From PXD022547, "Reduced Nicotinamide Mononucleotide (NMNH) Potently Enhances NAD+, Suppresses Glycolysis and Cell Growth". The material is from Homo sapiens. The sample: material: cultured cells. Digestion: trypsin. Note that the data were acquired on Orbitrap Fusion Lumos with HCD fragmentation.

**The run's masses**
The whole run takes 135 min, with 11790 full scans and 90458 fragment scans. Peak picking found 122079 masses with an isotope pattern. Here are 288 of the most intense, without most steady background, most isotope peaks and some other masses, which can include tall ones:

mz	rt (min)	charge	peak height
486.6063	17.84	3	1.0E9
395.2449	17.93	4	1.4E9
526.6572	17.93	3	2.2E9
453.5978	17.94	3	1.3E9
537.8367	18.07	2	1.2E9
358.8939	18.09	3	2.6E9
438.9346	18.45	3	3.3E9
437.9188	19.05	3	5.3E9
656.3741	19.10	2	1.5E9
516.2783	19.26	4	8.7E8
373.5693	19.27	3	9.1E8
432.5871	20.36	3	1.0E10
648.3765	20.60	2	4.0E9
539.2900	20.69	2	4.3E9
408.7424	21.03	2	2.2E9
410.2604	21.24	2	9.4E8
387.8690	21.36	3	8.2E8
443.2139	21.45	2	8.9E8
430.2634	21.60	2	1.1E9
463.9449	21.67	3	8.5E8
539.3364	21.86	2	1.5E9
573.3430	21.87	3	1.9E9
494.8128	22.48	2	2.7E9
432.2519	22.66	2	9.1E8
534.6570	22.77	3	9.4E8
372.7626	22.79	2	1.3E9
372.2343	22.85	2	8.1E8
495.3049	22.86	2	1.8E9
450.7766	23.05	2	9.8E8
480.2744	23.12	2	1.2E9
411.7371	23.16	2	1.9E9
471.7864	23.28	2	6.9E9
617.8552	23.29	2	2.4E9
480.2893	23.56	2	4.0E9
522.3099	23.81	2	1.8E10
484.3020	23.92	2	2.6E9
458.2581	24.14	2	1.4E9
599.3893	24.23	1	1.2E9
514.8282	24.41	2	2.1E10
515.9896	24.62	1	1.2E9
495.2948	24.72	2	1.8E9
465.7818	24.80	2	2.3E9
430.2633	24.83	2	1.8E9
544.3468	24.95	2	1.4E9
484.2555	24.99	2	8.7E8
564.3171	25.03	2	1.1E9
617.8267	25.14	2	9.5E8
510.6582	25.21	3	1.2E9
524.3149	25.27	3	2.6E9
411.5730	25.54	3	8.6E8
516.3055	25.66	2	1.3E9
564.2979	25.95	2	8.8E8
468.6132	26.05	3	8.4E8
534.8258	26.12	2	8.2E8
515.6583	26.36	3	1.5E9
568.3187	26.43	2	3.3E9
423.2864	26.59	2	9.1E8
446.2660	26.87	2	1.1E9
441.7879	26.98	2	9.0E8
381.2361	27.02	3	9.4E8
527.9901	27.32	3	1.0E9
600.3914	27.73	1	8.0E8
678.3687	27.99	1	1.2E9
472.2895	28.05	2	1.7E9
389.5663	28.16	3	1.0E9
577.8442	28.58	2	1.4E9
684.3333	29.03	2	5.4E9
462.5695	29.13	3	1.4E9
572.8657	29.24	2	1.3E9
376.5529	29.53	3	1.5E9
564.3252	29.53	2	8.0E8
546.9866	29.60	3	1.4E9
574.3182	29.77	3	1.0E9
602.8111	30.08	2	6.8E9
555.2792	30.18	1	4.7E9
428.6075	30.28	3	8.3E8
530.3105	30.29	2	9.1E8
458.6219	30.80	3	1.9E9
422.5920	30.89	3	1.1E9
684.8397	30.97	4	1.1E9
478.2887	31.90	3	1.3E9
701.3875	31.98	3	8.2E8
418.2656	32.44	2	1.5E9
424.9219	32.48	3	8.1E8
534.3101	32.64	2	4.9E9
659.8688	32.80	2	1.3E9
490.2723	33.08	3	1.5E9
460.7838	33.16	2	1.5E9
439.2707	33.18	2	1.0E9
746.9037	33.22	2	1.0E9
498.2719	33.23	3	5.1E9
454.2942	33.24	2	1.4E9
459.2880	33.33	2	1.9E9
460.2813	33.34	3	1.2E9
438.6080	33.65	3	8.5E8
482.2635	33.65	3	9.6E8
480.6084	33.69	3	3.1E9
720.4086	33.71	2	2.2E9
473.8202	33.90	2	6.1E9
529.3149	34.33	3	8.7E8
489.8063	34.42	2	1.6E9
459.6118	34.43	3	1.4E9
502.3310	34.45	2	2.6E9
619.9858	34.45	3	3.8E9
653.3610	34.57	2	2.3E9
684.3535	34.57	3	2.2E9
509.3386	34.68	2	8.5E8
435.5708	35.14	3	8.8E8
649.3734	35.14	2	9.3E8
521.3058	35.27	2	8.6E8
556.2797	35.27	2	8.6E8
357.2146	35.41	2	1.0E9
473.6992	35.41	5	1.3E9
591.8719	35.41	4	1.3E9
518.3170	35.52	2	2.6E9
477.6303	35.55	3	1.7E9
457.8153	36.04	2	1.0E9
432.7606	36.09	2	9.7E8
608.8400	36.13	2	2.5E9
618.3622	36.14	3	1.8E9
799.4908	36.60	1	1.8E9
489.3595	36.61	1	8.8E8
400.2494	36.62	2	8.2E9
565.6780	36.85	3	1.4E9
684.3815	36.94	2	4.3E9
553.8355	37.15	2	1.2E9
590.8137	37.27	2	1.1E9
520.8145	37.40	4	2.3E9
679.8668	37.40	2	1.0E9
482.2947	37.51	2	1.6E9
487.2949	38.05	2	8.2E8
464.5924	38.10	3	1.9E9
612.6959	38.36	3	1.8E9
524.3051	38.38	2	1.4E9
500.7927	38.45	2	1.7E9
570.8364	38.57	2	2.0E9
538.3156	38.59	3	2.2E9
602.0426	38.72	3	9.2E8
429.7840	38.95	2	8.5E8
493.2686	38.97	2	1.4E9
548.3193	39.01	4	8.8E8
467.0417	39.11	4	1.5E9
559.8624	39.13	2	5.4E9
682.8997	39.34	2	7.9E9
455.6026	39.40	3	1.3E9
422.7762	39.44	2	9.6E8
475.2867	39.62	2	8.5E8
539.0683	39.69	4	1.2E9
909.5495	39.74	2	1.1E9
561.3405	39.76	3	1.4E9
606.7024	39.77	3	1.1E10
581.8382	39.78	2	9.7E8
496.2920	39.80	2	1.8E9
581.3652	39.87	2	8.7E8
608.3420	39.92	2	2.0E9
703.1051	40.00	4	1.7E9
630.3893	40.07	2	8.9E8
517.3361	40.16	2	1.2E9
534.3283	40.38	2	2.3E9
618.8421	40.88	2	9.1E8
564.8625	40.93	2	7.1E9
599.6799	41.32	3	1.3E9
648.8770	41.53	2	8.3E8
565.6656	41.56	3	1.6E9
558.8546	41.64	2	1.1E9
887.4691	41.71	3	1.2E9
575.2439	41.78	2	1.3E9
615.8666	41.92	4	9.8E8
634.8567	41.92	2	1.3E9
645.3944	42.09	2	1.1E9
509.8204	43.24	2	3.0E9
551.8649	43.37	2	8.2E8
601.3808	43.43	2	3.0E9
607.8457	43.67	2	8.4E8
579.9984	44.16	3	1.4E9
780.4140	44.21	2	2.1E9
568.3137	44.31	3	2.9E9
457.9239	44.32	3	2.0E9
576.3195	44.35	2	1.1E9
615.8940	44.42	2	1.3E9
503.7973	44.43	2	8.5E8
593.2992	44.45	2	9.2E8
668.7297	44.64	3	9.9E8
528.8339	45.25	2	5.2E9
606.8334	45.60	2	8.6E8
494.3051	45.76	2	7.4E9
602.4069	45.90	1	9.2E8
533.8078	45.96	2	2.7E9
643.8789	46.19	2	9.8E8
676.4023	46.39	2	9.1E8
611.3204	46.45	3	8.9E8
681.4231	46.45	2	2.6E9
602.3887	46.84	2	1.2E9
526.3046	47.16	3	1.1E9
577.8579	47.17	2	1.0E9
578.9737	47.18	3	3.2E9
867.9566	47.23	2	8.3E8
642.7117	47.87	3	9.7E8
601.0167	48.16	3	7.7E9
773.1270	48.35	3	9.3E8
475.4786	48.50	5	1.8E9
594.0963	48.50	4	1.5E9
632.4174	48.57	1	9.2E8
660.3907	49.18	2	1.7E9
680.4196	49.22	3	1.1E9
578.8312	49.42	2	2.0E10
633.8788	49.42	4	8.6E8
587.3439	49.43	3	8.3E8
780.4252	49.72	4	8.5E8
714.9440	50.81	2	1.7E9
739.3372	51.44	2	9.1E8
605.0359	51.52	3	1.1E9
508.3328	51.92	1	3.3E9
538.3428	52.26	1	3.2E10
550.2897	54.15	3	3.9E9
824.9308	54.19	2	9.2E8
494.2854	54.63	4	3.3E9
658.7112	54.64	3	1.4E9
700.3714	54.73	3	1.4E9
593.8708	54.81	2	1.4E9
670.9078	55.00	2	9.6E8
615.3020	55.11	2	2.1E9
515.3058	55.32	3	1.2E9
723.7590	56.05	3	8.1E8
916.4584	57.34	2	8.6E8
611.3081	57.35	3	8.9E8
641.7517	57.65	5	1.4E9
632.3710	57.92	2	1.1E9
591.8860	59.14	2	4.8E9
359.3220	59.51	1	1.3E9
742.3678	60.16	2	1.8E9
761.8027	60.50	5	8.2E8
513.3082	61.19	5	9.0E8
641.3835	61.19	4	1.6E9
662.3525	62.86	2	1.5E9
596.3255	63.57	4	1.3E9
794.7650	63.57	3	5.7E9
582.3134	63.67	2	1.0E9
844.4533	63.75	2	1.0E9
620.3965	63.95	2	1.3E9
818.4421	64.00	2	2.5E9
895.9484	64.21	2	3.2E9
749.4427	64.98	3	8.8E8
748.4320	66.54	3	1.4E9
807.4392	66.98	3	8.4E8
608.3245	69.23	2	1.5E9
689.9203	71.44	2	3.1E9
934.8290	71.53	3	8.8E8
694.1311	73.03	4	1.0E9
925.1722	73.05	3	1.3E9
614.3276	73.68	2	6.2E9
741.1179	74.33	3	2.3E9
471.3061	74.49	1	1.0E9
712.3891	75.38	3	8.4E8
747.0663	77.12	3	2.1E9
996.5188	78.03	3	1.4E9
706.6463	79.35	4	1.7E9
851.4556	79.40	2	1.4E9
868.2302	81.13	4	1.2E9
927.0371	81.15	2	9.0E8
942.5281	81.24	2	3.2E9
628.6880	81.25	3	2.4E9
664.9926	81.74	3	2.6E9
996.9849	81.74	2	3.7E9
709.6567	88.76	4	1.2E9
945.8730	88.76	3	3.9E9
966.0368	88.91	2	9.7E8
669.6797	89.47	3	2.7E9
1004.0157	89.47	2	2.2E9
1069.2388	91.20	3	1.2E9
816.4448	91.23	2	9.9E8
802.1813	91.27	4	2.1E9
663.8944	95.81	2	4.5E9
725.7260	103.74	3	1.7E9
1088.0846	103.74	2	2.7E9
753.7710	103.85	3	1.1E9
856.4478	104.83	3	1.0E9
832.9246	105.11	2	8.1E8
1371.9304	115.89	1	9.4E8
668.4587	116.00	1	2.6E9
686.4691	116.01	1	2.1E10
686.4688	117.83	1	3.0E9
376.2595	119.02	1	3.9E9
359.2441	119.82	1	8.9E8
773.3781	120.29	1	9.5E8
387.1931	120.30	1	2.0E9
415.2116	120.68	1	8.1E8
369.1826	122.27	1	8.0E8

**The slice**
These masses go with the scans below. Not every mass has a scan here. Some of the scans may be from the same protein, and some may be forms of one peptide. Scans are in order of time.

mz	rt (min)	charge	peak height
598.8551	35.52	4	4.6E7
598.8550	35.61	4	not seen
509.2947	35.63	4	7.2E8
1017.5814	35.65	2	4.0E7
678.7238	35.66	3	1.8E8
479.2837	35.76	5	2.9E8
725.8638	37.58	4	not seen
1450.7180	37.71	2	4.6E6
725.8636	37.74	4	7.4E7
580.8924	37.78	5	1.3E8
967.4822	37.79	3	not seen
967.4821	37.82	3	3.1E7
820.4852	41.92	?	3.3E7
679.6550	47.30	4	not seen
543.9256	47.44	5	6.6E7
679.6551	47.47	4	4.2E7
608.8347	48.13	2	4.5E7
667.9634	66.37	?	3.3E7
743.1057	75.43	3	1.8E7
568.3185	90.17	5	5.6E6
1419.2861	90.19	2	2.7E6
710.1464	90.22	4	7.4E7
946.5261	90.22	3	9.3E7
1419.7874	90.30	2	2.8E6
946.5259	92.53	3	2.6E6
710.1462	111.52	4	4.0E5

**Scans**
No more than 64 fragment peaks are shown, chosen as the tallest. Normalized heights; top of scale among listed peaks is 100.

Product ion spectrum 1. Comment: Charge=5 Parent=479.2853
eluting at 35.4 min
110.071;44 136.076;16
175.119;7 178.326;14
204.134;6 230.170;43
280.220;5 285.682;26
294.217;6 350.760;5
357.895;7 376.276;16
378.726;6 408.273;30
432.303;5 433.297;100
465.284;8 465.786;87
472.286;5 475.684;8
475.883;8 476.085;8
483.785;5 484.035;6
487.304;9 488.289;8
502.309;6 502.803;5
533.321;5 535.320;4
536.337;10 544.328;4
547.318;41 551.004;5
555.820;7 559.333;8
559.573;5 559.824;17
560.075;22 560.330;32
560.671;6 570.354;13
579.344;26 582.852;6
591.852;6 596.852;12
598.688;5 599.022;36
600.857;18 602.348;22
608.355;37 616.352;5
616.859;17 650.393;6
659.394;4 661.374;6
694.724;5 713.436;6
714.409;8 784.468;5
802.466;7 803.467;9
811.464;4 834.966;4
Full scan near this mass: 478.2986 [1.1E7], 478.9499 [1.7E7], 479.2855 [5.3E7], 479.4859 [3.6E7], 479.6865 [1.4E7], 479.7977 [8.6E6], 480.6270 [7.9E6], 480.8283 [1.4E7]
Ion assignments: 376.276 y(1), 433.297 y(2), 570.354 y(3), 285.682 y(3)^2, 714.409 y(5), 536.337 y(6)^2, 357.895 y(6)^3, 600.857 y(7)^2, 650.393 y(8)^2, 488.289 y(9)^3, 294.217 b(1)^2, 350.760 b(2)^2, 408.273 b(3)^2, 465.786 b(4)^2, 547.318 b(5)^2, 596.852 b(6)^2, 661.374 b(7)^2, 579.344 b(9)^3, 608.355 b(10)^3, 591.852 y(7)-H2O^2, 475.684 p-H2O^5, 475.883 p-NH3^5, 487.304 internal EK(+229.16), 544.328 internal EK(+229.16)G, 110.071 immonium H, 136.076 immonium Y, 230.170 tag ion, 476.085 p-NH3^5 13C
Peptide call: (+229.16)-K(+229.16)IN(+0.98)DYVEK(+229.16)GSHGK(+229.16), 98%
Protein: Alpha-1-antiproteinase (SERPINA1, P34955, Bos taurus), a common contaminant

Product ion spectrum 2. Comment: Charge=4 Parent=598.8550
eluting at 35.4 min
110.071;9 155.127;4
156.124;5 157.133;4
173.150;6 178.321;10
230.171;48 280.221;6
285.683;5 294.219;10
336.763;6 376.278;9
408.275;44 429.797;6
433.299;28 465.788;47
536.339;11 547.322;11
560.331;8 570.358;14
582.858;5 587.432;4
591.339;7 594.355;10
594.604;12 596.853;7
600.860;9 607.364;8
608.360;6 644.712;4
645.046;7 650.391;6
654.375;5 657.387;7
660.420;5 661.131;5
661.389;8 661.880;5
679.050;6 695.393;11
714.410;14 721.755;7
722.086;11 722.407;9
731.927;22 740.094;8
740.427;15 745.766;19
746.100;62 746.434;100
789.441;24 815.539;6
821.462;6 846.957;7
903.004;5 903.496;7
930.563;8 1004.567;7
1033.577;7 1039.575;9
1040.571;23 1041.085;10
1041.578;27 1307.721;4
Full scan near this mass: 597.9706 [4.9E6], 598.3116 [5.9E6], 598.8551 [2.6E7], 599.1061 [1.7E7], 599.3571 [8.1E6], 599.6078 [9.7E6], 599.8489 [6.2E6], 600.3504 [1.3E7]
Same neutral mass as scan 1, in a different charge state and at about the same time. Shared peaks include that scan's y(1), y(2), y(3), y(3)^2, y(5), y(6)^2, y(7)^2 and y(8)^2.
Ion assignments: 376.278 y(1), 433.299 y(2), 570.358 y(3), 285.683 y(3)^2, 657.387 y(4), 714.410 y(5), 536.339 y(6)^2, 600.860 y(7)^2, 650.391 y(8)^2, 731.927 y(9)^2, 789.441 y(10)^2, 846.957 y(11)^2, 903.496 y(12)^2, 587.432 b(1), 294.219 b(1)^2, 815.539 b(3), 408.275 b(3)^2, 930.563 b(4), 465.788 b(4)^2, 547.322 b(5)^2, 596.853 b(6)^2, 560.331 b(8)^3, 608.360 b(10)^3, 594.355 p-H2O^4, 594.604 p-NH3^4, 110.071 immonium H, 230.171 tag ion
Peptide call: (+229.16)-K(+229.16)IN(+0.98)DYVEK(+229.16)GSHGK(+229.16), 99%
Protein: Alpha-1-antiproteinase (SERPINA1, P34955, Bos taurus), a common contaminant

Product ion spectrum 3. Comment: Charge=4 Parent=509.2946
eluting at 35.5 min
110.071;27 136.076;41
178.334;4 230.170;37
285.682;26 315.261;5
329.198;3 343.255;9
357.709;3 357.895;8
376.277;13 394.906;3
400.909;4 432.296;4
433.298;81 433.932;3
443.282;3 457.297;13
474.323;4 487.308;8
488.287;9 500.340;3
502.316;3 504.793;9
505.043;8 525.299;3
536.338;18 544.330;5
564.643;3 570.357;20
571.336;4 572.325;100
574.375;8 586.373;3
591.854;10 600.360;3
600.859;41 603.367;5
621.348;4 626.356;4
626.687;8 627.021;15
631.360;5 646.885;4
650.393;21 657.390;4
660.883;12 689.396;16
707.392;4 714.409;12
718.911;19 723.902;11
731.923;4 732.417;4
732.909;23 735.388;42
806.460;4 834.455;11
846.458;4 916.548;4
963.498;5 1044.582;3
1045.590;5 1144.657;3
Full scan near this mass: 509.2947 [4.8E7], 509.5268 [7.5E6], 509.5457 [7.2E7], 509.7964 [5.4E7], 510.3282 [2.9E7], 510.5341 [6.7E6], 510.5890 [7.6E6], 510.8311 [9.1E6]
Relative to scan 1, the neutral mass is about 358.24 Da lighter. Recurring here: scan 1's y(3), y(3)^2, y(5), y(6)^2, y(6)^3, y(7)^2, y(8)^2 and y(9)^3.
Ion assignments: 376.277 y(1), 433.298 y(2), 570.357 y(3), 285.682 y(3)^2, 657.390 y(4), 329.198 y(4)^2, 714.409 y(5), 357.709 y(5)^2, 536.338 y(6)^2, 357.895 y(6)^3, 600.859 y(7)^2, 400.909 y(7)^3, 650.393 y(8)^2, 433.932 y(8)^3, 731.923 y(9)^2, 488.287 y(9)^3, 846.458 y(11)^2, 564.643 y(11)^3, 343.255 b(1), 457.297 b(2), 572.325 b(3), 735.388 b(4), 834.455 b(5), 963.498 b(6), 660.883 b(7)^2, 689.396 b(8)^2, 732.909 b(9)^2, 591.854 y(7)-H2O^2, 723.902 b(9)-H2O^2, 315.261 a(1), 544.330 a(3), 707.392 a(4), 806.460 a(5), 504.793 p-H2O^4, 505.043 p-NH3^4, 487.308 internal EK(+229.16), 502.316 internal K(+229.16)GS, 586.373 internal VEK(+229.16), 631.360 internal EK(+229.16)GS, 110.071 immonium H, 136.076 immonium Y, 230.170 tag ion
Peptide call: (+229.16)-INDYVEK(+229.16)GSHGK(+229.16), 99%
Protein: Alpha-1-antiproteinase (SERPINA1, P34955, Bos taurus), a common contaminant

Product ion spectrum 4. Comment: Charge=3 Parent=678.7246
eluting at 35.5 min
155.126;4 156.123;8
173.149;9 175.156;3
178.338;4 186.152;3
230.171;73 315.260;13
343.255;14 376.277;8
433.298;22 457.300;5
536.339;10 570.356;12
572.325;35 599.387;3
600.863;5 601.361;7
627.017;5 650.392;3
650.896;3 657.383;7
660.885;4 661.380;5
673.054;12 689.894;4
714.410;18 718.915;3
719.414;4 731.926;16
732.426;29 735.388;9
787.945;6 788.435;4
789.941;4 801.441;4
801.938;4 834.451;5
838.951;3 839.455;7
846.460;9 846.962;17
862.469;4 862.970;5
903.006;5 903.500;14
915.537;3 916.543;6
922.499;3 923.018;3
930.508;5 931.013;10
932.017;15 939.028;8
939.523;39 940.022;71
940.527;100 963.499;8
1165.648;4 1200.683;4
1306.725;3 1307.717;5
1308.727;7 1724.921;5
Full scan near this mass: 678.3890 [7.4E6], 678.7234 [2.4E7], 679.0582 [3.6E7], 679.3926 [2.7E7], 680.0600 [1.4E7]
Same neutral mass as scan 3, in a different charge state and at about the same time. Shared peaks include scan 3's y(3), y(4), y(5), y(6)^2, y(7)^2, y(8)^2, y(9)^2 and y(11)^2.
Ion assignments: 376.277 y(1), 433.298 y(2), 570.356 y(3), 657.383 y(4), 714.410 y(5), 536.339 y(6)^2, 600.863 y(7)^2, 650.392 y(8)^2, 731.926 y(9)^2, 846.460 y(11)^2, 343.255 b(1), 457.300 b(2), 572.325 b(3), 735.388 b(4), 834.451 b(5), 963.499 b(6), 660.885 b(7)^2, 801.441 b(10)^2, 315.260 a(1), 673.054 p-NH3^3, 230.171 tag ion, 601.361 y(7)^2 13C, 650.896 y(8)^2 13C, 801.938 b(10)^2 13C, 846.962 y(11)^2 13C
Peptide call: (+229.16)-INDYVEK(+229.16)GSHGK(+229.16), 99%
Protein: Alpha-1-antiproteinase (SERPINA1, P34955, Bos taurus), a common contaminant

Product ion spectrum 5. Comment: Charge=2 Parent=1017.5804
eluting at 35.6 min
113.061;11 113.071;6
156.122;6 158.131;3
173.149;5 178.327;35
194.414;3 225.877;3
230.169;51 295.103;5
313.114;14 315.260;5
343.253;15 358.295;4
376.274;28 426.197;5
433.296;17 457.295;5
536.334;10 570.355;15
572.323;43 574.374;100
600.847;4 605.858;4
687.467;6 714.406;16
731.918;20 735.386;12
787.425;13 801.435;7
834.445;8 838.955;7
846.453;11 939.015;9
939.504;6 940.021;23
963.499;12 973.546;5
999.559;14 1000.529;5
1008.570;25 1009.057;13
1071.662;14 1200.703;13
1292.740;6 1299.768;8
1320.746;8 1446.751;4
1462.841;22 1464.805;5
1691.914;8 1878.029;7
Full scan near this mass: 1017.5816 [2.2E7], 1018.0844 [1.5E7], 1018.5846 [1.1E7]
Same neutral mass as scan 3, at another charge and at about the same time. Shared peaks include scan 3's b(6), y(1), y(2), y(3), y(5), y(6)^2, y(9)^2 and y(11)^2.
Ion assignments: 376.274 y(1), 433.296 y(2), 570.355 y(3), 714.406 y(5), 1071.662 y(6), 536.334 y(6)^2, 1200.703 y(7), 1299.768 y(8), 1462.841 y(9), 731.918 y(9)^2, 1691.914 y(11), 846.453 y(11)^2, 343.253 b(1), 457.295 b(2), 572.323 b(3), 735.386 b(4), 834.445 b(5), 963.499 b(6), 1320.746 b(7), 1464.805 b(9), 801.435 b(10)^2, 315.260 a(1), 1008.570 p-H2O^2, 1009.057 p-NH3^2, 230.169 tag ion
Peptide call: (+229.16)-INDYVEK(+229.16)GSHGK(+229.16), 99%
Protein: Alpha-1-antiproteinase (SERPINA1, P34955, Bos taurus), a common contaminant

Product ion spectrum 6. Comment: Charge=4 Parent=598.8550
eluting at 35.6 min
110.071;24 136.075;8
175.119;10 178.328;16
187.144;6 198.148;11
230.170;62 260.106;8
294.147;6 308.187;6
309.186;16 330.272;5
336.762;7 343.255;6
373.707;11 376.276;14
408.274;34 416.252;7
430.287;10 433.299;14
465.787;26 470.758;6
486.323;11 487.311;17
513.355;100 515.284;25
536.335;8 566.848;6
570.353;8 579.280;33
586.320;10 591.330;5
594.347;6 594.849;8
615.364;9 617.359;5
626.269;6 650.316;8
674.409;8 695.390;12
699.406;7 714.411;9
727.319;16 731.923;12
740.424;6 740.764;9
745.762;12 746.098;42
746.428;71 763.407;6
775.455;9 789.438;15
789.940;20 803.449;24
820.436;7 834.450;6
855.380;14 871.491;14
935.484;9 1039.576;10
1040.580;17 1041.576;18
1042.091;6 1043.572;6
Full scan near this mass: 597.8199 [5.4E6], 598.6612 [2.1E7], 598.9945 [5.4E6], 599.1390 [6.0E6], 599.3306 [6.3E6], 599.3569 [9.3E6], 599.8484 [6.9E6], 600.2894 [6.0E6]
Same precursor as scan 2 and at about the same time. Recurring here: that scan's b(4)^2, y(1), y(2), y(3), y(5), y(6)^2, y(9)^2 and y(10)^2.
Ion assignments: 376.276 y(1), 433.299 y(2), 570.353 y(3), 714.411 y(5), 536.335 y(6)^2, 731.923 y(9)^2, 789.438 y(10)^2, 408.274 b(3)^2, 465.787 b(4)^2, 594.347 p-H2O^4, 110.071 immonium H, 136.075 immonium Y, 230.170 tag ion, 789.940 y(10)^2 13C
Peptide call: (+229.16)-K(+229.16)IN(+0.98)DYVEK(+229.16)GSHGK(+229.16), 98%
Protein: Alpha-1-antiproteinase (SERPINA1, P34955, Bos taurus), a common contaminant

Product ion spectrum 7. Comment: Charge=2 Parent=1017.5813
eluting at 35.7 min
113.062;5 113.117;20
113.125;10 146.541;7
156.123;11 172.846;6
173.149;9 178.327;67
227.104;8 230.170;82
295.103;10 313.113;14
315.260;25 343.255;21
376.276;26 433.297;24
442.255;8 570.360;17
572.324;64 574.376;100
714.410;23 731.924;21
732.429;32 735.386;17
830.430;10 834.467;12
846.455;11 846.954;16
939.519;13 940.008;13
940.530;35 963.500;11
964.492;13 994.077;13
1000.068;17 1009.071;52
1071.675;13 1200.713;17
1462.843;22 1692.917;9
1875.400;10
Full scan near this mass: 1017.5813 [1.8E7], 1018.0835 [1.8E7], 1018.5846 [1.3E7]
Same neutral mass as scan 3, at another charge and at about the same time. The peaks in common include that scan's b(5), b(6), y(1), y(2), y(3), y(5), y(9)^2 and y(11)^2.
Ion assignments: 376.276 y(1), 433.297 y(2), 570.360 y(3), 714.410 y(5), 1071.675 y(6), 1200.713 y(7), 1462.843 y(9), 731.924 y(9)^2, 846.455 y(11)^2, 343.255 b(1), 572.324 b(3), 735.386 b(4), 834.467 b(5), 963.500 b(6), 315.260 a(1), 1009.071 p-NH3^2, 230.170 tag ion, 732.429 y(9)^2 13C, 846.954 y(11)^2 13C
Peptide call: (+229.16)-INDYVEK(+229.16)GSHGK(+229.16), 99%
Protein: Alpha-1-antiproteinase (SERPINA1, P34955, Bos taurus), a common contaminant

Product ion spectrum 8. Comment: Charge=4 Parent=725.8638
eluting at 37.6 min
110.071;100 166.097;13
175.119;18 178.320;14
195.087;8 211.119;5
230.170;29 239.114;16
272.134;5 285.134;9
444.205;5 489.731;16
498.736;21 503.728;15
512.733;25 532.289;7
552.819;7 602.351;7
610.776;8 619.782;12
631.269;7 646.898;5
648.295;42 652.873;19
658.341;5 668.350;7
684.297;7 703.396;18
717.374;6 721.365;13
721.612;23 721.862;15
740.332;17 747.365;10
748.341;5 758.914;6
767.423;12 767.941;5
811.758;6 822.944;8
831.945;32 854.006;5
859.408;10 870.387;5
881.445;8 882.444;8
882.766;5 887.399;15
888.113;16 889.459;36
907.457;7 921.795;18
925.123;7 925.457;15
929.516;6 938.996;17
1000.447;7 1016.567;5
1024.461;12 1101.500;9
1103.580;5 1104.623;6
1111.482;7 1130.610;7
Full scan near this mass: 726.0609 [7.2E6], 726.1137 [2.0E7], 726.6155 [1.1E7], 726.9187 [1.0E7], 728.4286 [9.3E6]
Ion assignments: 175.119 y(1), 648.295 y(5), 747.365 y(6), 1104.623 y(7), 552.819 y(7)^2, 602.351 y(8)^2, 652.873 y(9)^2, 703.396 y(10)^2, 767.423 y(11)^2, 831.945 y(12)^2, 889.459 y(13)^2, 938.996 y(14)^2, 888.113 y(20)^3, 921.795 y(21)^3, 239.114 b(2), 740.332 b(6), 887.399 b(7), 444.205 b(7)^2, 1024.461 b(8), 512.733 b(8)^2, 619.782 b(10)^2, 684.297 b(11)^2, 272.134 y(2)-NH3, 631.269 y(5)-NH3, 758.914 y(11)-NH3^2, 822.944 y(12)-H2O^2, 503.728 b(8)-H2O^2, 610.776 b(10)-H2O^2, 211.119 a(2), 859.408 a(7), 721.365 p-H2O^4, 721.612 p-NH3^4, 285.134 internal FH, 110.071 immonium H, 230.170 tag ion, 721.862 p-NH3^4 13C
Peptide call: HTTERDFHVDEQTTVK(+229.16)VPMMNR, 99%
Protein: Alpha-1-antiproteinase (SERPINA1, P34955, Bos taurus), a common contaminant

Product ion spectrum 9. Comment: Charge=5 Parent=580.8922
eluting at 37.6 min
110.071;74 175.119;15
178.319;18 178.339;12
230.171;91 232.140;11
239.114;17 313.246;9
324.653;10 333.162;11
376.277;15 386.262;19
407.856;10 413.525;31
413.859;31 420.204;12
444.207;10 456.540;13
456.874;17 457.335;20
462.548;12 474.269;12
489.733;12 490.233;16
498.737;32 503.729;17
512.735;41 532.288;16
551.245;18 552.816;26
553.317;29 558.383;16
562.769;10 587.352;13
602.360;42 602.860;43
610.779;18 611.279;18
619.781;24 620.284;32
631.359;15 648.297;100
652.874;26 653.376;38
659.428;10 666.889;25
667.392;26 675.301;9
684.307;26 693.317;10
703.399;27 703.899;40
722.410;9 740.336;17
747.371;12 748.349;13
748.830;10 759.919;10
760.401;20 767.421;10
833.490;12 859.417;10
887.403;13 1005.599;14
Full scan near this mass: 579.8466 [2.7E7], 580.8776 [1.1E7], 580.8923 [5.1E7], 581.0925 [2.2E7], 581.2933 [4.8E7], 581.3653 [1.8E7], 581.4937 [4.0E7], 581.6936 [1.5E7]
Same neutral mass as scan 8, at another charge and at about the same time. Recurring here: scan 8's b(11)^2, y(1), y(5), y(6), y(7)^2, y(9)^2, y(10)^2 and y(11)^2.
Ion assignments: 175.119 y(1), 420.204 y(3), 551.245 y(4), 648.297 y(5), 324.653 y(5)^2, 747.371 y(6), 552.816 y(7)^2, 652.874 y(9)^2, 703.399 y(10)^2, 767.421 y(11)^2, 239.114 b(2), 740.336 b(6), 887.403 b(7), 444.207 b(7)^2, 512.735 b(8)^2, 619.781 b(10)^2, 413.525 b(10)^3, 684.307 b(11)^2, 456.540 b(11)^3, 503.729 b(8)-H2O^2, 610.779 b(10)-H2O^2, 675.301 b(11)-H2O^2, 457.335 internal VK(+229.16), 558.383 internal TVK(+229.16), 659.428 internal TTVK(+229.16), 110.071 immonium H, 230.171 tag ion, 413.859 b(10)^3 13C, 456.874 b(11)^3 13C, 553.317 y(7)^2 13C, 611.279 b(10)-H2O^2 13C, 620.284 b(10)^2 13C, 653.376 y(9)^2 13C, 703.899 y(10)^2 13C
Peptide call: HTTERDFHVDEQTTVK(+229.16)VPMMNR, 99%
Protein: Alpha-1-antiproteinase (SERPINA1, P34955, Bos taurus), a common contaminant

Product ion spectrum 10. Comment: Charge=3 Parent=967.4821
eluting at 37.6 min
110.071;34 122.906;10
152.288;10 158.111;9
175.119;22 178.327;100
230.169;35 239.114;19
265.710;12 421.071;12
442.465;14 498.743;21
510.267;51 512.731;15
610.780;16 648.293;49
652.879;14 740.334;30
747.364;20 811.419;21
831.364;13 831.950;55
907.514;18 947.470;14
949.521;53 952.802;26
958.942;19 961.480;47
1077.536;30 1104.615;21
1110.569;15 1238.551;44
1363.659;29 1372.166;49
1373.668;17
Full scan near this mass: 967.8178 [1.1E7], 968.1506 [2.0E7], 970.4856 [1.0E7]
The same neutral mass as scan 9, in a different charge state and at about the same time. Shared peaks include that scan's b(2), b(6), b(8)^2, y(1), y(5), y(6) and y(9)^2.
Ion assignments: 175.119 y(1), 648.293 y(5), 747.364 y(6), 1104.615 y(7), 652.879 y(9)^2, 831.950 y(12)^2, 239.114 b(2), 740.334 b(6), 512.731 b(8)^2, 1238.551 b(10), 1077.536 b(16)^2, 1363.659 b(21)^2, 1373.668 y(21)-NH3^2, 610.780 b(10)-H2O^2, 961.480 p-H2O^3, 110.071 immonium H, 230.169 tag ion
Peptide call: HTTERDFHVDEQTTVK(+229.16)VPMMNR, 90%
Protein: Alpha-1-antiproteinase (SERPINA1, P34955, Bos taurus), a common contaminant

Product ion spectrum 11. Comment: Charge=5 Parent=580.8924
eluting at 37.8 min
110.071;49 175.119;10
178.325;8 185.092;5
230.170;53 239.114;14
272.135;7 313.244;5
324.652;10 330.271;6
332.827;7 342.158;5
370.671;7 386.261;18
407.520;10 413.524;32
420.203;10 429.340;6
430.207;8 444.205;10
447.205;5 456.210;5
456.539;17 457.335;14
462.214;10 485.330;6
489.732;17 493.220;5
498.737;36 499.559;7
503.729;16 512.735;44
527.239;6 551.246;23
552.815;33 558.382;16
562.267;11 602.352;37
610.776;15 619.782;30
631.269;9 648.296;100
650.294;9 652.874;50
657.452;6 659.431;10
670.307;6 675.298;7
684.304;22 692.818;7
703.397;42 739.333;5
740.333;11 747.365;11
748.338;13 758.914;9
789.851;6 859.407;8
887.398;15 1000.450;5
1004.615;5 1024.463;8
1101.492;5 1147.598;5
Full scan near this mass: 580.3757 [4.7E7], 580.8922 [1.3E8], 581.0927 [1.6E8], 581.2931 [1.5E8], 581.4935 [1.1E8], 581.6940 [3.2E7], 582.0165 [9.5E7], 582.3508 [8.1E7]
The same neutral mass as scan 8, at another charge and at about the same time. Shared peaks include that scan's b(11)^2, y(1), y(5), y(6), y(7)^2, y(8)^2, y(9)^2 and y(10)^2.
Ion assignments: 175.119 y(1), 420.203 y(3), 551.246 y(4), 648.296 y(5), 324.652 y(5)^2, 747.365 y(6), 552.815 y(7)^2, 602.352 y(8)^2, 652.874 y(9)^2, 703.397 y(10)^2, 239.114 b(2), 740.333 b(6), 370.671 b(6)^2, 887.398 b(7), 444.205 b(7)^2, 1024.463 b(8), 512.735 b(8)^2, 342.158 b(8)^3, 562.267 b(9)^2, 619.782 b(10)^2, 413.524 b(10)^3, 684.304 b(11)^2, 456.539 b(11)^3, 748.338 b(12)^2, 272.135 y(2)-NH3, 631.269 y(5)-NH3, 758.914 y(11)-NH3^2, 503.729 b(8)-H2O^2, 610.776 b(10)-H2O^2, 675.298 b(11)-H2O^2, 739.333 b(12)-H2O^2, 789.851 b(13)-H2O^2, 859.407 a(7), 429.340 internal VK(+229.16)-CO, 457.335 internal VK(+229.16), 558.382 internal TVK(+229.16), 657.452 internal TVK(+229.16)V, 659.431 internal TTVK(+229.16), 110.071 immonium H, 230.170 tag ion
Peptide call: HTTERDFHVDEQTTVK(+229.16)VPMMNR, 99%
Protein: Alpha-1-antiproteinase (SERPINA1, P34955, Bos taurus), a common contaminant

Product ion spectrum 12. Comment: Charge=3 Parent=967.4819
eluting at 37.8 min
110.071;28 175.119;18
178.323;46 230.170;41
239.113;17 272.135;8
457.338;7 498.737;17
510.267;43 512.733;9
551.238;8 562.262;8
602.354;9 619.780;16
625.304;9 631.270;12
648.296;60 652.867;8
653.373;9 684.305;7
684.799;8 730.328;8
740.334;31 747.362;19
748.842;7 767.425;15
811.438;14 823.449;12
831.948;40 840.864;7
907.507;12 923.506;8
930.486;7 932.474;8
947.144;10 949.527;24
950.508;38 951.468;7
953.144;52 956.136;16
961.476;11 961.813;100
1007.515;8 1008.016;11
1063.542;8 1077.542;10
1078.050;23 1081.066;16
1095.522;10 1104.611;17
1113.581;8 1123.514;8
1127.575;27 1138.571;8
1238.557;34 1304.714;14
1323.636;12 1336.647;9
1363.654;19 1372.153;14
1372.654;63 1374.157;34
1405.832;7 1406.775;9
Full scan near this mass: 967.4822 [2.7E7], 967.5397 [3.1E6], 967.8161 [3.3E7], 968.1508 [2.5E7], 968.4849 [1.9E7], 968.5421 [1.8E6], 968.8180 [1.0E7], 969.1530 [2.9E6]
The same precursor as scan 10 and at about the same time. Shared peaks include scan 10's b(16)^2, b(21)^2, y(1), y(5), y(6), y(7), y(9)^2 and y(12)^2.
Ion assignments: 175.119 y(1), 551.238 y(4), 648.296 y(5), 747.362 y(6), 1104.611 y(7), 602.354 y(8)^2, 1304.714 y(9), 652.867 y(9)^2, 767.425 y(11)^2, 831.948 y(12)^2, 1007.515 y(15)^2, 1081.066 y(16)^2, 1138.571 y(17)^2, 239.113 b(2), 625.304 b(5), 740.334 b(6), 512.733 b(8)^2, 1123.514 b(9), 562.262 b(9)^2, 1238.557 b(10), 619.780 b(10)^2, 684.305 b(11)^2, 1077.542 b(16)^2, 1363.654 b(21)^2, 272.135 y(2)-NH3, 631.270 y(5)-NH3, 730.328 y(6)-NH3, 823.449 y(12)-NH3^2, 930.486 y(14)-NH3^2, 840.864 b(14)-NH3^2, 961.476 p-H2O^3, 961.813 p-NH3^3, 110.071 immonium H, 230.170 tag ion, 653.373 y(9)^2 13C, 1008.016 y(15)^2 13C, 1078.050 b(16)^2 13C
Peptide call: HTTERDFHVDEQTTVK(+229.16)VPMMNR, 99%
Protein: Alpha-1-antiproteinase (SERPINA1, P34955, Bos taurus), a common contaminant

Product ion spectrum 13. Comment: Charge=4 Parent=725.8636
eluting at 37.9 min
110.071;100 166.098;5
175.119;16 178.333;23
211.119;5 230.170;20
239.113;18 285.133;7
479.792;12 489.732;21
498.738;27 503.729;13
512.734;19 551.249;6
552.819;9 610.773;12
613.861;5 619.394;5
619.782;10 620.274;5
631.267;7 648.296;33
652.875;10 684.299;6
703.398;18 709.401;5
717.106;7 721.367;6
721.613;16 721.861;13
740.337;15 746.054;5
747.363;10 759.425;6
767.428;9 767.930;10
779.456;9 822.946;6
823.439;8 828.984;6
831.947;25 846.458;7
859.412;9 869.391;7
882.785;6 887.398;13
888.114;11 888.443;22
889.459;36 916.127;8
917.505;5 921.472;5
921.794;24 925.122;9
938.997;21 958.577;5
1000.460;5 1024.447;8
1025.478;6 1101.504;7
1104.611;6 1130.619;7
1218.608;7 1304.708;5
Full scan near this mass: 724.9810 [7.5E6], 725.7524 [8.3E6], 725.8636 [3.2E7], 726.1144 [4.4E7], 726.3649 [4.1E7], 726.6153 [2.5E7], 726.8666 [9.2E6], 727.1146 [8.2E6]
The same neutral mass as scan 11, in a different charge state and at about the same time. Shared peaks include scan 11's b(11)^2, y(1), y(4), y(5), y(6), y(7)^2, y(9)^2 and y(10)^2.
Ion assignments: 175.119 y(1), 551.249 y(4), 648.296 y(5), 747.363 y(6), 1104.611 y(7), 552.819 y(7)^2, 652.875 y(9)^2, 703.398 y(10)^2, 767.428 y(11)^2, 831.947 y(12)^2, 889.459 y(13)^2, 938.997 y(14)^2, 888.114 y(20)^3, 921.794 y(21)^3, 239.113 b(2), 740.337 b(6), 887.398 b(7), 1024.447 b(8), 512.734 b(8)^2, 619.782 b(10)^2, 684.299 b(11)^2, 631.267 y(5)-NH3, 822.946 y(12)-H2O^2, 823.439 y(12)-NH3^2, 869.391 b(7)-H2O, 503.729 b(8)-H2O^2, 610.773 b(10)-H2O^2, 211.119 a(2), 859.412 a(7), 721.367 p-H2O^4, 721.613 p-NH3^4, 285.133 internal FH, 110.071 immonium H, 230.170 tag ion, 721.861 p-NH3^4 13C, 767.930 y(11)^2 13C, 888.443 y(20)^3 13C
Peptide call: HTTERDFHVDEQTTVK(+229.16)VPMMNR, 99%
Protein: Alpha-1-antiproteinase (SERPINA1, P34955, Bos taurus), a common contaminant

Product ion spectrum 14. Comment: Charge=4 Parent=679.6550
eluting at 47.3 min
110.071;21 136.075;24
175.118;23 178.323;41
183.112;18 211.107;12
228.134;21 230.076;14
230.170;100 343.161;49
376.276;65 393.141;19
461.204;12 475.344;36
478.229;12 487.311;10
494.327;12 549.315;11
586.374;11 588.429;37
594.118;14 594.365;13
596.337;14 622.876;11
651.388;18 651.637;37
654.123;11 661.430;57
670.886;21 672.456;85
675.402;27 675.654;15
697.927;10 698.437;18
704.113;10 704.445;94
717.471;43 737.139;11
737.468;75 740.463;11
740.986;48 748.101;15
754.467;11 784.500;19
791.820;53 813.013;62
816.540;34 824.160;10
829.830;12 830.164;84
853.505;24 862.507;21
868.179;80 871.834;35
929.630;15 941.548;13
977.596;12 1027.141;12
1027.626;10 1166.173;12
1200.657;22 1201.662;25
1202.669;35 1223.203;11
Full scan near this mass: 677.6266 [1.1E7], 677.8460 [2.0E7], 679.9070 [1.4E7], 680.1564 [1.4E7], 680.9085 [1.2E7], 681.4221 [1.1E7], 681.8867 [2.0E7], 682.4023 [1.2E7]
Ion assignments: 376.276 y(1), 475.344 y(2), 588.429 y(3), 717.471 y(4), 816.540 y(5), 929.630 y(6), 672.456 y(8)^2, 740.986 y(9)^2, 494.327 y(9)^3, 784.500 y(10)^2, 813.013 y(11)^2, 661.430 y(12)^3, 704.445 y(13)^3, 737.468 y(14)^3, 791.820 y(15)^3, 594.118 y(15)^4, 830.164 y(16)^3, 622.876 y(16)^4, 868.179 y(17)^3, 651.388 y(17)^4, 228.134 b(2), 343.161 b(3), 596.337 b(12)^3, 211.107 b(2)-NH3, 675.402 p-NH3^4, 230.076 internal ND, 393.141 internal NDY, 487.311 internal EK(+229.16), 586.374 internal VEK(+229.16), 110.071 immonium H, 136.075 immonium Y, 230.170 tag ion, 594.365 y(15)^4 13C, 651.637 y(17)^4 13C, 675.654 p-NH3^4 13C
Peptide call: INDYVEK(+229.16)GSHGK(+229.16)IVELVK(+229.16), 99%
Protein: Alpha-1-antiproteinase (SERPINA1, P34955, Bos taurus), a common contaminant

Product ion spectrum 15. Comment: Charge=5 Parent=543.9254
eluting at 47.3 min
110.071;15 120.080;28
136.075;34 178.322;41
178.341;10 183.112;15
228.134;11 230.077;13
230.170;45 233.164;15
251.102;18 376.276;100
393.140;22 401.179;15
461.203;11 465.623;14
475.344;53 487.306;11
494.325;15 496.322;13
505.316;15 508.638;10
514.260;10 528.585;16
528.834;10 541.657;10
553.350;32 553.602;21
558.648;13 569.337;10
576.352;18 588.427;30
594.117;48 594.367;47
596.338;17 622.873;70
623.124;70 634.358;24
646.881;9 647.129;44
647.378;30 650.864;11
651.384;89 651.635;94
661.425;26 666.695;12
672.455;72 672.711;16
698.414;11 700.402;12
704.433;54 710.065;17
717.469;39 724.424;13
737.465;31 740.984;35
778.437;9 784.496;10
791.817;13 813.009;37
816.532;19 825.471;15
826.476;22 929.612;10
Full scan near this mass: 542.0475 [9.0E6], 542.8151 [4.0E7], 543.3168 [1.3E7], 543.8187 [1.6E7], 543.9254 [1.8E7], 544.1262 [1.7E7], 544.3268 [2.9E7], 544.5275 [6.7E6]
The same neutral mass as scan 14, in a different charge state and at about the same time. Recurring here: scan 14's y(8)^2, y(9)^2, y(9)^3, y(10)^2, y(11)^2, y(12)^3, y(14)^3 and y(15)^3.
Ion assignments: 376.276 y(1), 475.344 y(2), 588.427 y(3), 717.469 y(4), 816.532 y(5), 672.455 y(8)^2, 740.984 y(9)^2, 494.325 y(9)^3, 784.496 y(10)^2, 813.009 y(11)^2, 661.425 y(12)^3, 737.465 y(14)^3, 791.817 y(15)^3, 228.134 b(2), 596.338 b(12)^3, 710.065 b(15)^3, 393.140 internal NDY, 110.071 immonium H, 136.075 immonium Y, 230.170 tag ion
Peptide call: INDYVEK(+229.16)GSHGK(+229.16)IVELVK(+229.16), 99%
Protein: Alpha-1-antiproteinase (SERPINA1, P34955, Bos taurus), a common contaminant

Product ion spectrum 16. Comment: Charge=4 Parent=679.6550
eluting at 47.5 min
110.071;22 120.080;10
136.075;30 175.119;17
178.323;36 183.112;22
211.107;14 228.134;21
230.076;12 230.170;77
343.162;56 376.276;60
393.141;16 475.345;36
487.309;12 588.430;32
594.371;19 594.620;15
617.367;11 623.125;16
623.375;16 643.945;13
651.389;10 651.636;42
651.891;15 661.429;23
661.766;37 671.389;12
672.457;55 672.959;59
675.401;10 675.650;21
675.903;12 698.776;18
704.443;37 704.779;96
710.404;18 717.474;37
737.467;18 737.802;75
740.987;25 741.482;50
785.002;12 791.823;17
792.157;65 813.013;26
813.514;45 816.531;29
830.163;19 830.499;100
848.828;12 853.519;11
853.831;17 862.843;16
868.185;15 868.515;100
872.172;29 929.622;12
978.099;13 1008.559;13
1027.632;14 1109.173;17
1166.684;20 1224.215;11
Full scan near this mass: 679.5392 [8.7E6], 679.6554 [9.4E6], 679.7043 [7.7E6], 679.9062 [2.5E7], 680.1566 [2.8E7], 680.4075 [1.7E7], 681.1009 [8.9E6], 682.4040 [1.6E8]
The same precursor as scan 14 and at about the same time. The peaks in common include that scan's y(11)^2, y(12)^3, y(13)^3, y(14)^3, y(15)^3, y(16)^3, y(17)^3 and y(17)^4.
Ion assignments: 376.276 y(1), 475.345 y(2), 588.430 y(3), 717.474 y(4), 929.622 y(6), 643.945 y(7)^2, 672.457 y(8)^2, 740.987 y(9)^2, 813.013 y(11)^2, 661.429 y(12)^3, 704.443 y(13)^3, 737.467 y(14)^3, 791.823 y(15)^3, 830.163 y(16)^3, 868.185 y(17)^3, 651.389 y(17)^4, 228.134 b(2), 343.162 b(3), 211.107 b(2)-NH3, 675.401 p-NH3^4, 393.141 internal NDY, 110.071 immonium H, 136.075 immonium Y, 230.170 tag ion, 661.766 y(12)^3 13C, 672.959 y(8)^2 13C, 675.650 p-NH3^4 13C, 675.903 p-NH3^4 13C2, 813.514 y(11)^2 13C
Peptide call: INDYVEK(+229.16)GSHGK(+229.16)IVELVK(+229.16), 99%
Protein: Alpha-1-antiproteinase (SERPINA1, P34955, Bos taurus), a common contaminant

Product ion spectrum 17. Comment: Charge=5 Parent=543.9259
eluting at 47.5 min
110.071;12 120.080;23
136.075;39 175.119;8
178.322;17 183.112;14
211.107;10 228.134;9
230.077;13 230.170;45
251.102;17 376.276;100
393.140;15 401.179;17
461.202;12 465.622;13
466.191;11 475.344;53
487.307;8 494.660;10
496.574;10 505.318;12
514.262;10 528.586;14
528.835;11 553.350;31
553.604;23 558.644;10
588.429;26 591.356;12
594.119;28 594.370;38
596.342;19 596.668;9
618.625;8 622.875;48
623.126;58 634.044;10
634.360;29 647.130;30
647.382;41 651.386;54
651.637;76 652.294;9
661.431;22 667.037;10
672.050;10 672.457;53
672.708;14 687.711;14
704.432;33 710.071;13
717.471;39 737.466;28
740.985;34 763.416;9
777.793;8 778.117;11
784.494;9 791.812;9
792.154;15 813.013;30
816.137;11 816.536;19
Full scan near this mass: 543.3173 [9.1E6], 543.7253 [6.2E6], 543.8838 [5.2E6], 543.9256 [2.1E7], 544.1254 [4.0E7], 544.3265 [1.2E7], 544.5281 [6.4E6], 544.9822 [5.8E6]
The same neutral mass as scan 14, in a different charge state and at about the same time. Recurring here: scan 14's y(5), y(8)^2, y(9)^2, y(10)^2, y(11)^2, y(12)^3, y(14)^3 and y(15)^3.
Ion assignments: 376.276 y(1), 475.344 y(2), 588.429 y(3), 717.471 y(4), 816.536 y(5), 672.457 y(8)^2, 740.985 y(9)^2, 784.494 y(10)^2, 813.013 y(11)^2, 661.431 y(12)^3, 737.466 y(14)^3, 791.812 y(15)^3, 228.134 b(2), 710.071 b(15)^3, 211.107 b(2)-NH3, 393.140 internal NDY, 110.071 immonium H, 136.075 immonium Y, 230.170 tag ion
Peptide call: INDYVEK(+229.16)GSHGK(+229.16)IVELVK(+229.16), 99%
Protein: Alpha-1-antiproteinase (SERPINA1, P34955, Bos taurus), a common contaminant

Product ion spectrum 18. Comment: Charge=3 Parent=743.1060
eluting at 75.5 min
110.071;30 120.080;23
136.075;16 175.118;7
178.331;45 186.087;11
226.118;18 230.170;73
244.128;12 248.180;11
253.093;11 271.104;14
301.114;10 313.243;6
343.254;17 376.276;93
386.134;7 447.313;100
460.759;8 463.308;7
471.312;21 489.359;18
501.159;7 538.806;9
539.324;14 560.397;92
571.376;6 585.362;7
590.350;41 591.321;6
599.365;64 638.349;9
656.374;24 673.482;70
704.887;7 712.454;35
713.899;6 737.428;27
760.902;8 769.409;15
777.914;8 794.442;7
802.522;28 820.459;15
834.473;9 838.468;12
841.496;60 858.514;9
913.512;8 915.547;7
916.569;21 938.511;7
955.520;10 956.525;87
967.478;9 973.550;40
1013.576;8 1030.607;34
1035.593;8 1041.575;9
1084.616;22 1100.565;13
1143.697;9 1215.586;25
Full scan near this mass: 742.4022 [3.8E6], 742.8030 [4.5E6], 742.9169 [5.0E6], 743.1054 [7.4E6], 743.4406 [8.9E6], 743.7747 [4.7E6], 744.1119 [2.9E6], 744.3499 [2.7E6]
Ion assignments: 376.276 y(1), 447.313 y(2), 560.397 y(3), 673.482 y(4), 802.522 y(5), 916.569 y(6), 1030.607 y(7), 1143.697 y(8), 1084.616 b(7), 599.365 b(8)^2, 656.374 b(9)^2, 777.914 b(11)^2, 834.473 b(12)^2, 1013.576 y(7)-NH3, 590.350 b(8)-H2O^2, 704.887 b(10)-NH3^2, 769.409 b(11)-NH3^2, 737.428 p-NH3^3, 230.170 tag ion
Peptide call: LQQLEDK(+229.16)LNNELLAK(+229.16), 99%
Protein: Alpha-1-antiproteinase (SERPINA1, P34955, Bos taurus), a common contaminant

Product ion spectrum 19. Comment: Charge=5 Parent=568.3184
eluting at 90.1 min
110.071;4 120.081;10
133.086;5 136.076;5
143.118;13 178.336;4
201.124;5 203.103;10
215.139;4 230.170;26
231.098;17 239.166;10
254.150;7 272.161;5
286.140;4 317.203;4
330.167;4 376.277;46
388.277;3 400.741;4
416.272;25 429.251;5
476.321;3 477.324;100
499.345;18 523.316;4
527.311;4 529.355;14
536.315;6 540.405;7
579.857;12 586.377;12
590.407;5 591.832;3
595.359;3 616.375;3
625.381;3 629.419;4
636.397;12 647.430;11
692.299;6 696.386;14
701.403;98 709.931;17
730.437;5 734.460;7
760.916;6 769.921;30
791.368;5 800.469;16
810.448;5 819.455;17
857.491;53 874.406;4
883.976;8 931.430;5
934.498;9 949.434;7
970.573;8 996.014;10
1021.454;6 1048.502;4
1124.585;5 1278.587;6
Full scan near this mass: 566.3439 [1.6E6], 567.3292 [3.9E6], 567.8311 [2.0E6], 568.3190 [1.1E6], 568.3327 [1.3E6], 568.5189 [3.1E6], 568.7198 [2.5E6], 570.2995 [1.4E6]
Ion assignments: 376.277 y(1), 477.324 y(2), 239.166 y(2)^2, 590.407 y(3), 647.430 y(4), 734.460 y(5), 595.359 y(9)^2, 696.386 y(11)^2, 769.921 y(12)^2, 819.455 y(13)^2, 883.976 y(14)^2, 934.498 y(15)^2, 317.203 b(1), 416.272 b(2), 529.355 b(3), 586.377 b(4), 701.403 b(5), 800.469 b(6), 857.491 b(7), 970.573 b(8), 996.014 b(17)^2, 1124.585 b(20)^2, 629.419 y(4)-H2O, 760.916 y(12)-H2O^2, 810.448 y(13)-H2O^2, 388.277 a(2), 201.124 internal LS, 203.103 internal TE-CO, 215.139 internal IT, 231.098 internal TE, 254.150 internal GIT-H2O, 272.161 internal GIT, 286.140 internal LGD, 330.167 internal TEV, 120.081 immonium F, 230.170 tag ion
Peptide call: (+229.16)-SVLGDVGITEVFSDRADLSGITK(+229.16), 99%
Protein: Alpha-1-antiproteinase (SERPINA1, P34955, Bos taurus), a common contaminant

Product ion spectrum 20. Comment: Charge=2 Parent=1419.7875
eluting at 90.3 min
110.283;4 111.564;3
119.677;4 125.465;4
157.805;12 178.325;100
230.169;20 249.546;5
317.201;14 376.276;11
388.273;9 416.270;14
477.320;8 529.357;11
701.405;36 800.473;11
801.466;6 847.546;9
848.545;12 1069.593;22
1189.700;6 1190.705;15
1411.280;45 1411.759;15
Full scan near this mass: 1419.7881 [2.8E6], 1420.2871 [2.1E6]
Ion assignments: 376.276 y(1), 477.320 y(2), 847.546 y(6), 1189.700 y(9), 317.201 b(1), 416.270 b(2), 529.357 b(3), 701.405 b(5), 800.473 b(6), 388.273 a(2), 230.169 tag ion, 848.545 y(6) 13C, 1190.705 y(9) 13C
Peptide call: (+229.16)-SVLGDVGITEVFSDRADLSGITK(+229.16) as its M+1 isotope, 90%
Protein: Alpha-1-antiproteinase (SERPINA1, P34955, Bos taurus), a common contaminant

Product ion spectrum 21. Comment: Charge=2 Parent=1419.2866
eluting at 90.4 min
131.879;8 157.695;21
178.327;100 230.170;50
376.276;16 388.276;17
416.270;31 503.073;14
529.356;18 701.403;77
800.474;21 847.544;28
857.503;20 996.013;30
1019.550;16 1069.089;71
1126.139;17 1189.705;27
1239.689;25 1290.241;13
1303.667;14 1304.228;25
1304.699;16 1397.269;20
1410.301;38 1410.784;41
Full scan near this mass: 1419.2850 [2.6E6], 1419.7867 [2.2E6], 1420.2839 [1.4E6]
The same neutral mass as scan 19, at another charge and at about the same time. Recurring here: scan 19's b(2), b(3), b(5), b(6), b(7), b(17)^2 and y(1).
Ion assignments: 376.276 y(1), 847.544 y(6), 1189.705 y(9), 1019.550 y(17)^2, 1069.089 y(18)^2, 416.270 b(2), 529.356 b(3), 701.403 b(5), 800.474 b(6), 857.503 b(7), 996.013 b(17)^2, 388.276 a(2), 1410.301 p-H2O^2, 1410.784 p-NH3^2, 230.170 tag ion
Peptide call: (+229.16)-SVLGDVGITEVFSDRADLSGITK(+229.16), 90%
Protein: Alpha-1-antiproteinase (SERPINA1, P34955, Bos taurus), a common contaminant

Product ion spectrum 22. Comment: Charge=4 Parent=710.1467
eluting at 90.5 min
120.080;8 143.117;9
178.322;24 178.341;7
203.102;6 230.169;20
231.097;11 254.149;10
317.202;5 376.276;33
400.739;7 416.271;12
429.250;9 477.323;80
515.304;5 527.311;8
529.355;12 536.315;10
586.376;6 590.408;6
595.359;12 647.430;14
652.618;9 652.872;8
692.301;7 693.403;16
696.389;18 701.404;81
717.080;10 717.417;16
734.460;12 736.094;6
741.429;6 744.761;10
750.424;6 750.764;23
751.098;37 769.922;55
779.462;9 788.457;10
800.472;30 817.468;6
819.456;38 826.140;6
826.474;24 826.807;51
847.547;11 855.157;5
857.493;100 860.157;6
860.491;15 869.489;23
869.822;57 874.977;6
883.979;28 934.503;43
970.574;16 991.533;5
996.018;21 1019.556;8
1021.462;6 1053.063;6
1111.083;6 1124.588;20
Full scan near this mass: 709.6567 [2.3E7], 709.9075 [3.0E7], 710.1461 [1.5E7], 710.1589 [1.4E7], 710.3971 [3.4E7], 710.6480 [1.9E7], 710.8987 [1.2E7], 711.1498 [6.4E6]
The same neutral mass as scan 21, at another charge and at about the same time. The peaks in common include that scan's b(3), b(5), b(6), b(7), b(17)^2, y(1), y(6) and y(17)^2.
Ion assignments: 376.276 y(1), 477.323 y(2), 590.408 y(3), 647.430 y(4), 734.460 y(5), 847.547 y(6), 595.359 y(9)^2, 652.872 y(10)^2, 696.389 y(11)^2, 769.922 y(12)^2, 819.456 y(13)^2, 883.979 y(14)^2, 934.503 y(15)^2, 1019.556 y(17)^2, 317.202 b(1), 416.271 b(2), 529.355 b(3), 586.376 b(4), 701.404 b(5), 800.472 b(6), 857.493 b(7), 970.574 b(8), 996.018 b(17)^2, 1124.588 b(20)^2, 874.977 y(14)-H2O^2, 203.102 internal TE-CO, 231.097 internal TE, 120.080 immonium F, 230.169 tag ion
Peptide call: (+229.16)-SVLGDVGITEVFSDRADLSGITK(+229.16), 99%
Protein: Alpha-1-antiproteinase (SERPINA1, P34955, Bos taurus), a common contaminant

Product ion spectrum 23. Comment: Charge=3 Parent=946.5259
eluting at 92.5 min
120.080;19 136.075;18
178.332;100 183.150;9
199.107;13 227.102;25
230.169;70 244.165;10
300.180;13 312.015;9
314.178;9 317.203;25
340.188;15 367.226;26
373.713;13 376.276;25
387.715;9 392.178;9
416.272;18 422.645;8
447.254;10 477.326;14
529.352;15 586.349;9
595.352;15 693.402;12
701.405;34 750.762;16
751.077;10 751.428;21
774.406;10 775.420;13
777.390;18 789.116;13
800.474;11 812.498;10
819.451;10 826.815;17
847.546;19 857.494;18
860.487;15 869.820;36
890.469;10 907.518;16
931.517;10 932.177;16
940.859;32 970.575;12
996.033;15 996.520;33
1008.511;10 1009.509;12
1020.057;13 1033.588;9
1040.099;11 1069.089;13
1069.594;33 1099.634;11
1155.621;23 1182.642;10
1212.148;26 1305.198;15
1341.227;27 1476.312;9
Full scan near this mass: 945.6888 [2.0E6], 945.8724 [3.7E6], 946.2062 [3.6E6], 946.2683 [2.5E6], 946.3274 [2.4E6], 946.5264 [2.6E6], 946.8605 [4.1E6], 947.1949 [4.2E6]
Same neutral mass as scan 19, in a different charge state, but 2 min later. The peaks in common include that scan's b(6), b(7), b(8), b(17)^2, y(1), y(2), y(9)^2 and y(13)^2.
Ion assignments: 376.276 y(1), 477.326 y(2), 847.546 y(6), 595.352 y(9)^2, 819.451 y(13)^2, 1069.089 y(18)^2, 317.203 b(1), 416.272 b(2), 529.352 b(3), 701.405 b(5), 800.474 b(6), 857.494 b(7), 970.575 b(8), 996.033 b(17)^2, 586.349 y(9)-H2O^2, 1182.642 b(10)-H2O, 940.859 p-NH3^3, 120.080 immonium F, 230.169 tag ion
Peptide call: (+229.16)-SVLGDVGITEVFSDRADLSGITK(+229.16), 99%
Protein: Alpha-1-antiproteinase (SERPINA1, P34955, Bos taurus), a common contaminant

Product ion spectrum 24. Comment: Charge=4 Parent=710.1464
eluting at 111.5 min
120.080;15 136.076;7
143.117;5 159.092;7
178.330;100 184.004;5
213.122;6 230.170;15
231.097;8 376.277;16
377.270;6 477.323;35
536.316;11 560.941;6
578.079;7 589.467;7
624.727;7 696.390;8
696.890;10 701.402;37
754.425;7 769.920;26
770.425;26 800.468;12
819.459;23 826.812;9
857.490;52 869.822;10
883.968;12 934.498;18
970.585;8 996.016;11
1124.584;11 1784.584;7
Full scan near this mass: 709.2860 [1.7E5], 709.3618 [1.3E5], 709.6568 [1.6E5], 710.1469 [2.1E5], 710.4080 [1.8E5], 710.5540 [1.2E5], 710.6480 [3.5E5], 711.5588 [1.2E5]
Same neutral mass as scan 23, in a different charge state, but 19 min later. The peaks in common include scan 23's b(5), b(6), b(7), b(8), b(17)^2, y(1), y(2) and y(13)^2.
Ion assignments: 376.277 y(1), 477.323 y(2), 696.390 y(11)^2, 769.920 y(12)^2, 819.459 y(13)^2, 883.968 y(14)^2, 934.498 y(15)^2, 701.402 b(5), 800.468 b(6), 857.490 b(7), 970.585 b(8), 996.016 b(17)^2, 1124.584 b(20)^2, 231.097 internal TE, 120.080 immonium F, 230.170 tag ion, 696.890 y(11)^2 13C, 770.425 y(12)^2 13C
Peptide call: (+229.16)-SVLGDVGITEVFSDRADLSGITK(+229.16), 99%
Protein: Alpha-1-antiproteinase (SERPINA1, P34955, Bos taurus), a common contaminant

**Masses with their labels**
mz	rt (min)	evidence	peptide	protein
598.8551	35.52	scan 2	(+229.16)-K(+229.16)IN(+0.98)DYVEK(+229.16)GSHGK(+229.16)	SERPINA1 of Bos taurus, a contaminant
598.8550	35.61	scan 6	(+229.16)-K(+229.16)IN(+0.98)DYVEK(+229.16)GSHGK(+229.16)	SERPINA1 of Bos taurus, a contaminant
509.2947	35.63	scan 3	(+229.16)-INDYVEK(+229.16)GSHGK(+229.16)	SERPINA1 of Bos taurus, a contaminant
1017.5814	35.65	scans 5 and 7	(+229.16)-INDYVEK(+229.16)GSHGK(+229.16)	SERPINA1 of Bos taurus, a contaminant
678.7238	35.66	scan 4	(+229.16)-INDYVEK(+229.16)GSHGK(+229.16)	SERPINA1 of Bos taurus, a contaminant
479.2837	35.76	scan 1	(+229.16)-K(+229.16)IN(+0.98)DYVEK(+229.16)GSHGK(+229.16)	SERPINA1 of Bos taurus, a contaminant
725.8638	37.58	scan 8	HTTERDFHVDEQTTVK(+229.16)VPMMNR	SERPINA1 of Bos taurus, a contaminant
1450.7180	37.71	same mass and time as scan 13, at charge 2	HTTERDFHVDEQTTVK(+229.16)VPMMNR	SERPINA1 of Bos taurus, a contaminant
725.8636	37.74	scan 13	HTTERDFHVDEQTTVK(+229.16)VPMMNR	SERPINA1 of Bos taurus, a contaminant
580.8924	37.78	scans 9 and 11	HTTERDFHVDEQTTVK(+229.16)VPMMNR	SERPINA1 of Bos taurus, a contaminant
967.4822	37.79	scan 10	HTTERDFHVDEQTTVK(+229.16)VPMMNR	SERPINA1 of Bos taurus, a contaminant
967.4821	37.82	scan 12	HTTERDFHVDEQTTVK(+229.16)VPMMNR	SERPINA1 of Bos taurus, a contaminant
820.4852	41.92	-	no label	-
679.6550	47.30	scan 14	INDYVEK(+229.16)GSHGK(+229.16)IVELVK(+229.16)	SERPINA1 of Bos taurus, a contaminant
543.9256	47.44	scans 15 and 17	INDYVEK(+229.16)GSHGK(+229.16)IVELVK(+229.16)	SERPINA1 of Bos taurus, a contaminant
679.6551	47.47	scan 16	INDYVEK(+229.16)GSHGK(+229.16)IVELVK(+229.16)	SERPINA1 of Bos taurus, a contaminant
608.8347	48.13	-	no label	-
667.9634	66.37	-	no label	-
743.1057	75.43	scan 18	LQQLEDK(+229.16)LNNELLAK(+229.16)	SERPINA1 of Bos taurus, a contaminant
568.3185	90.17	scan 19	(+229.16)-SVLGDVGITEVFSDRADLSGITK(+229.16)	SERPINA1 of Bos taurus, a contaminant
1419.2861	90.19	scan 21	(+229.16)-SVLGDVGITEVFSDRADLSGITK(+229.16)	SERPINA1 of Bos taurus, a contaminant
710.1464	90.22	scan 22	(+229.16)-SVLGDVGITEVFSDRADLSGITK(+229.16)	SERPINA1 of Bos taurus, a contaminant
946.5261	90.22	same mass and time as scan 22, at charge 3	(+229.16)-SVLGDVGITEVFSDRADLSGITK(+229.16)	SERPINA1 of Bos taurus, a contaminant
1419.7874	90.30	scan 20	(+229.16)-SVLGDVGITEVFSDRADLSGITK(+229.16) as its M+1 isotope	SERPINA1 of Bos taurus, a contaminant
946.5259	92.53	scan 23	(+229.16)-SVLGDVGITEVFSDRADLSGITK(+229.16)	SERPINA1 of Bos taurus, a contaminant
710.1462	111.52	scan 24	(+229.16)-SVLGDVGITEVFSDRADLSGITK(+229.16)	SERPINA1 of Bos taurus, a contaminant

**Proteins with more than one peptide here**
- Scans 1, 2, 3, 4, 5, 6, 7, 8, 9, 10, 11, 12, 13, 14, 15, 16, 17, 18, 19, 20, 21, 22, 23 and 24: 6 peptides of Alpha-1-antiproteinase (SERPINA1, P34955, Bos taurus), a common contaminant. These scans cover residues 178-196, 224-245, 282-296 and 323-345 of its 416 residues.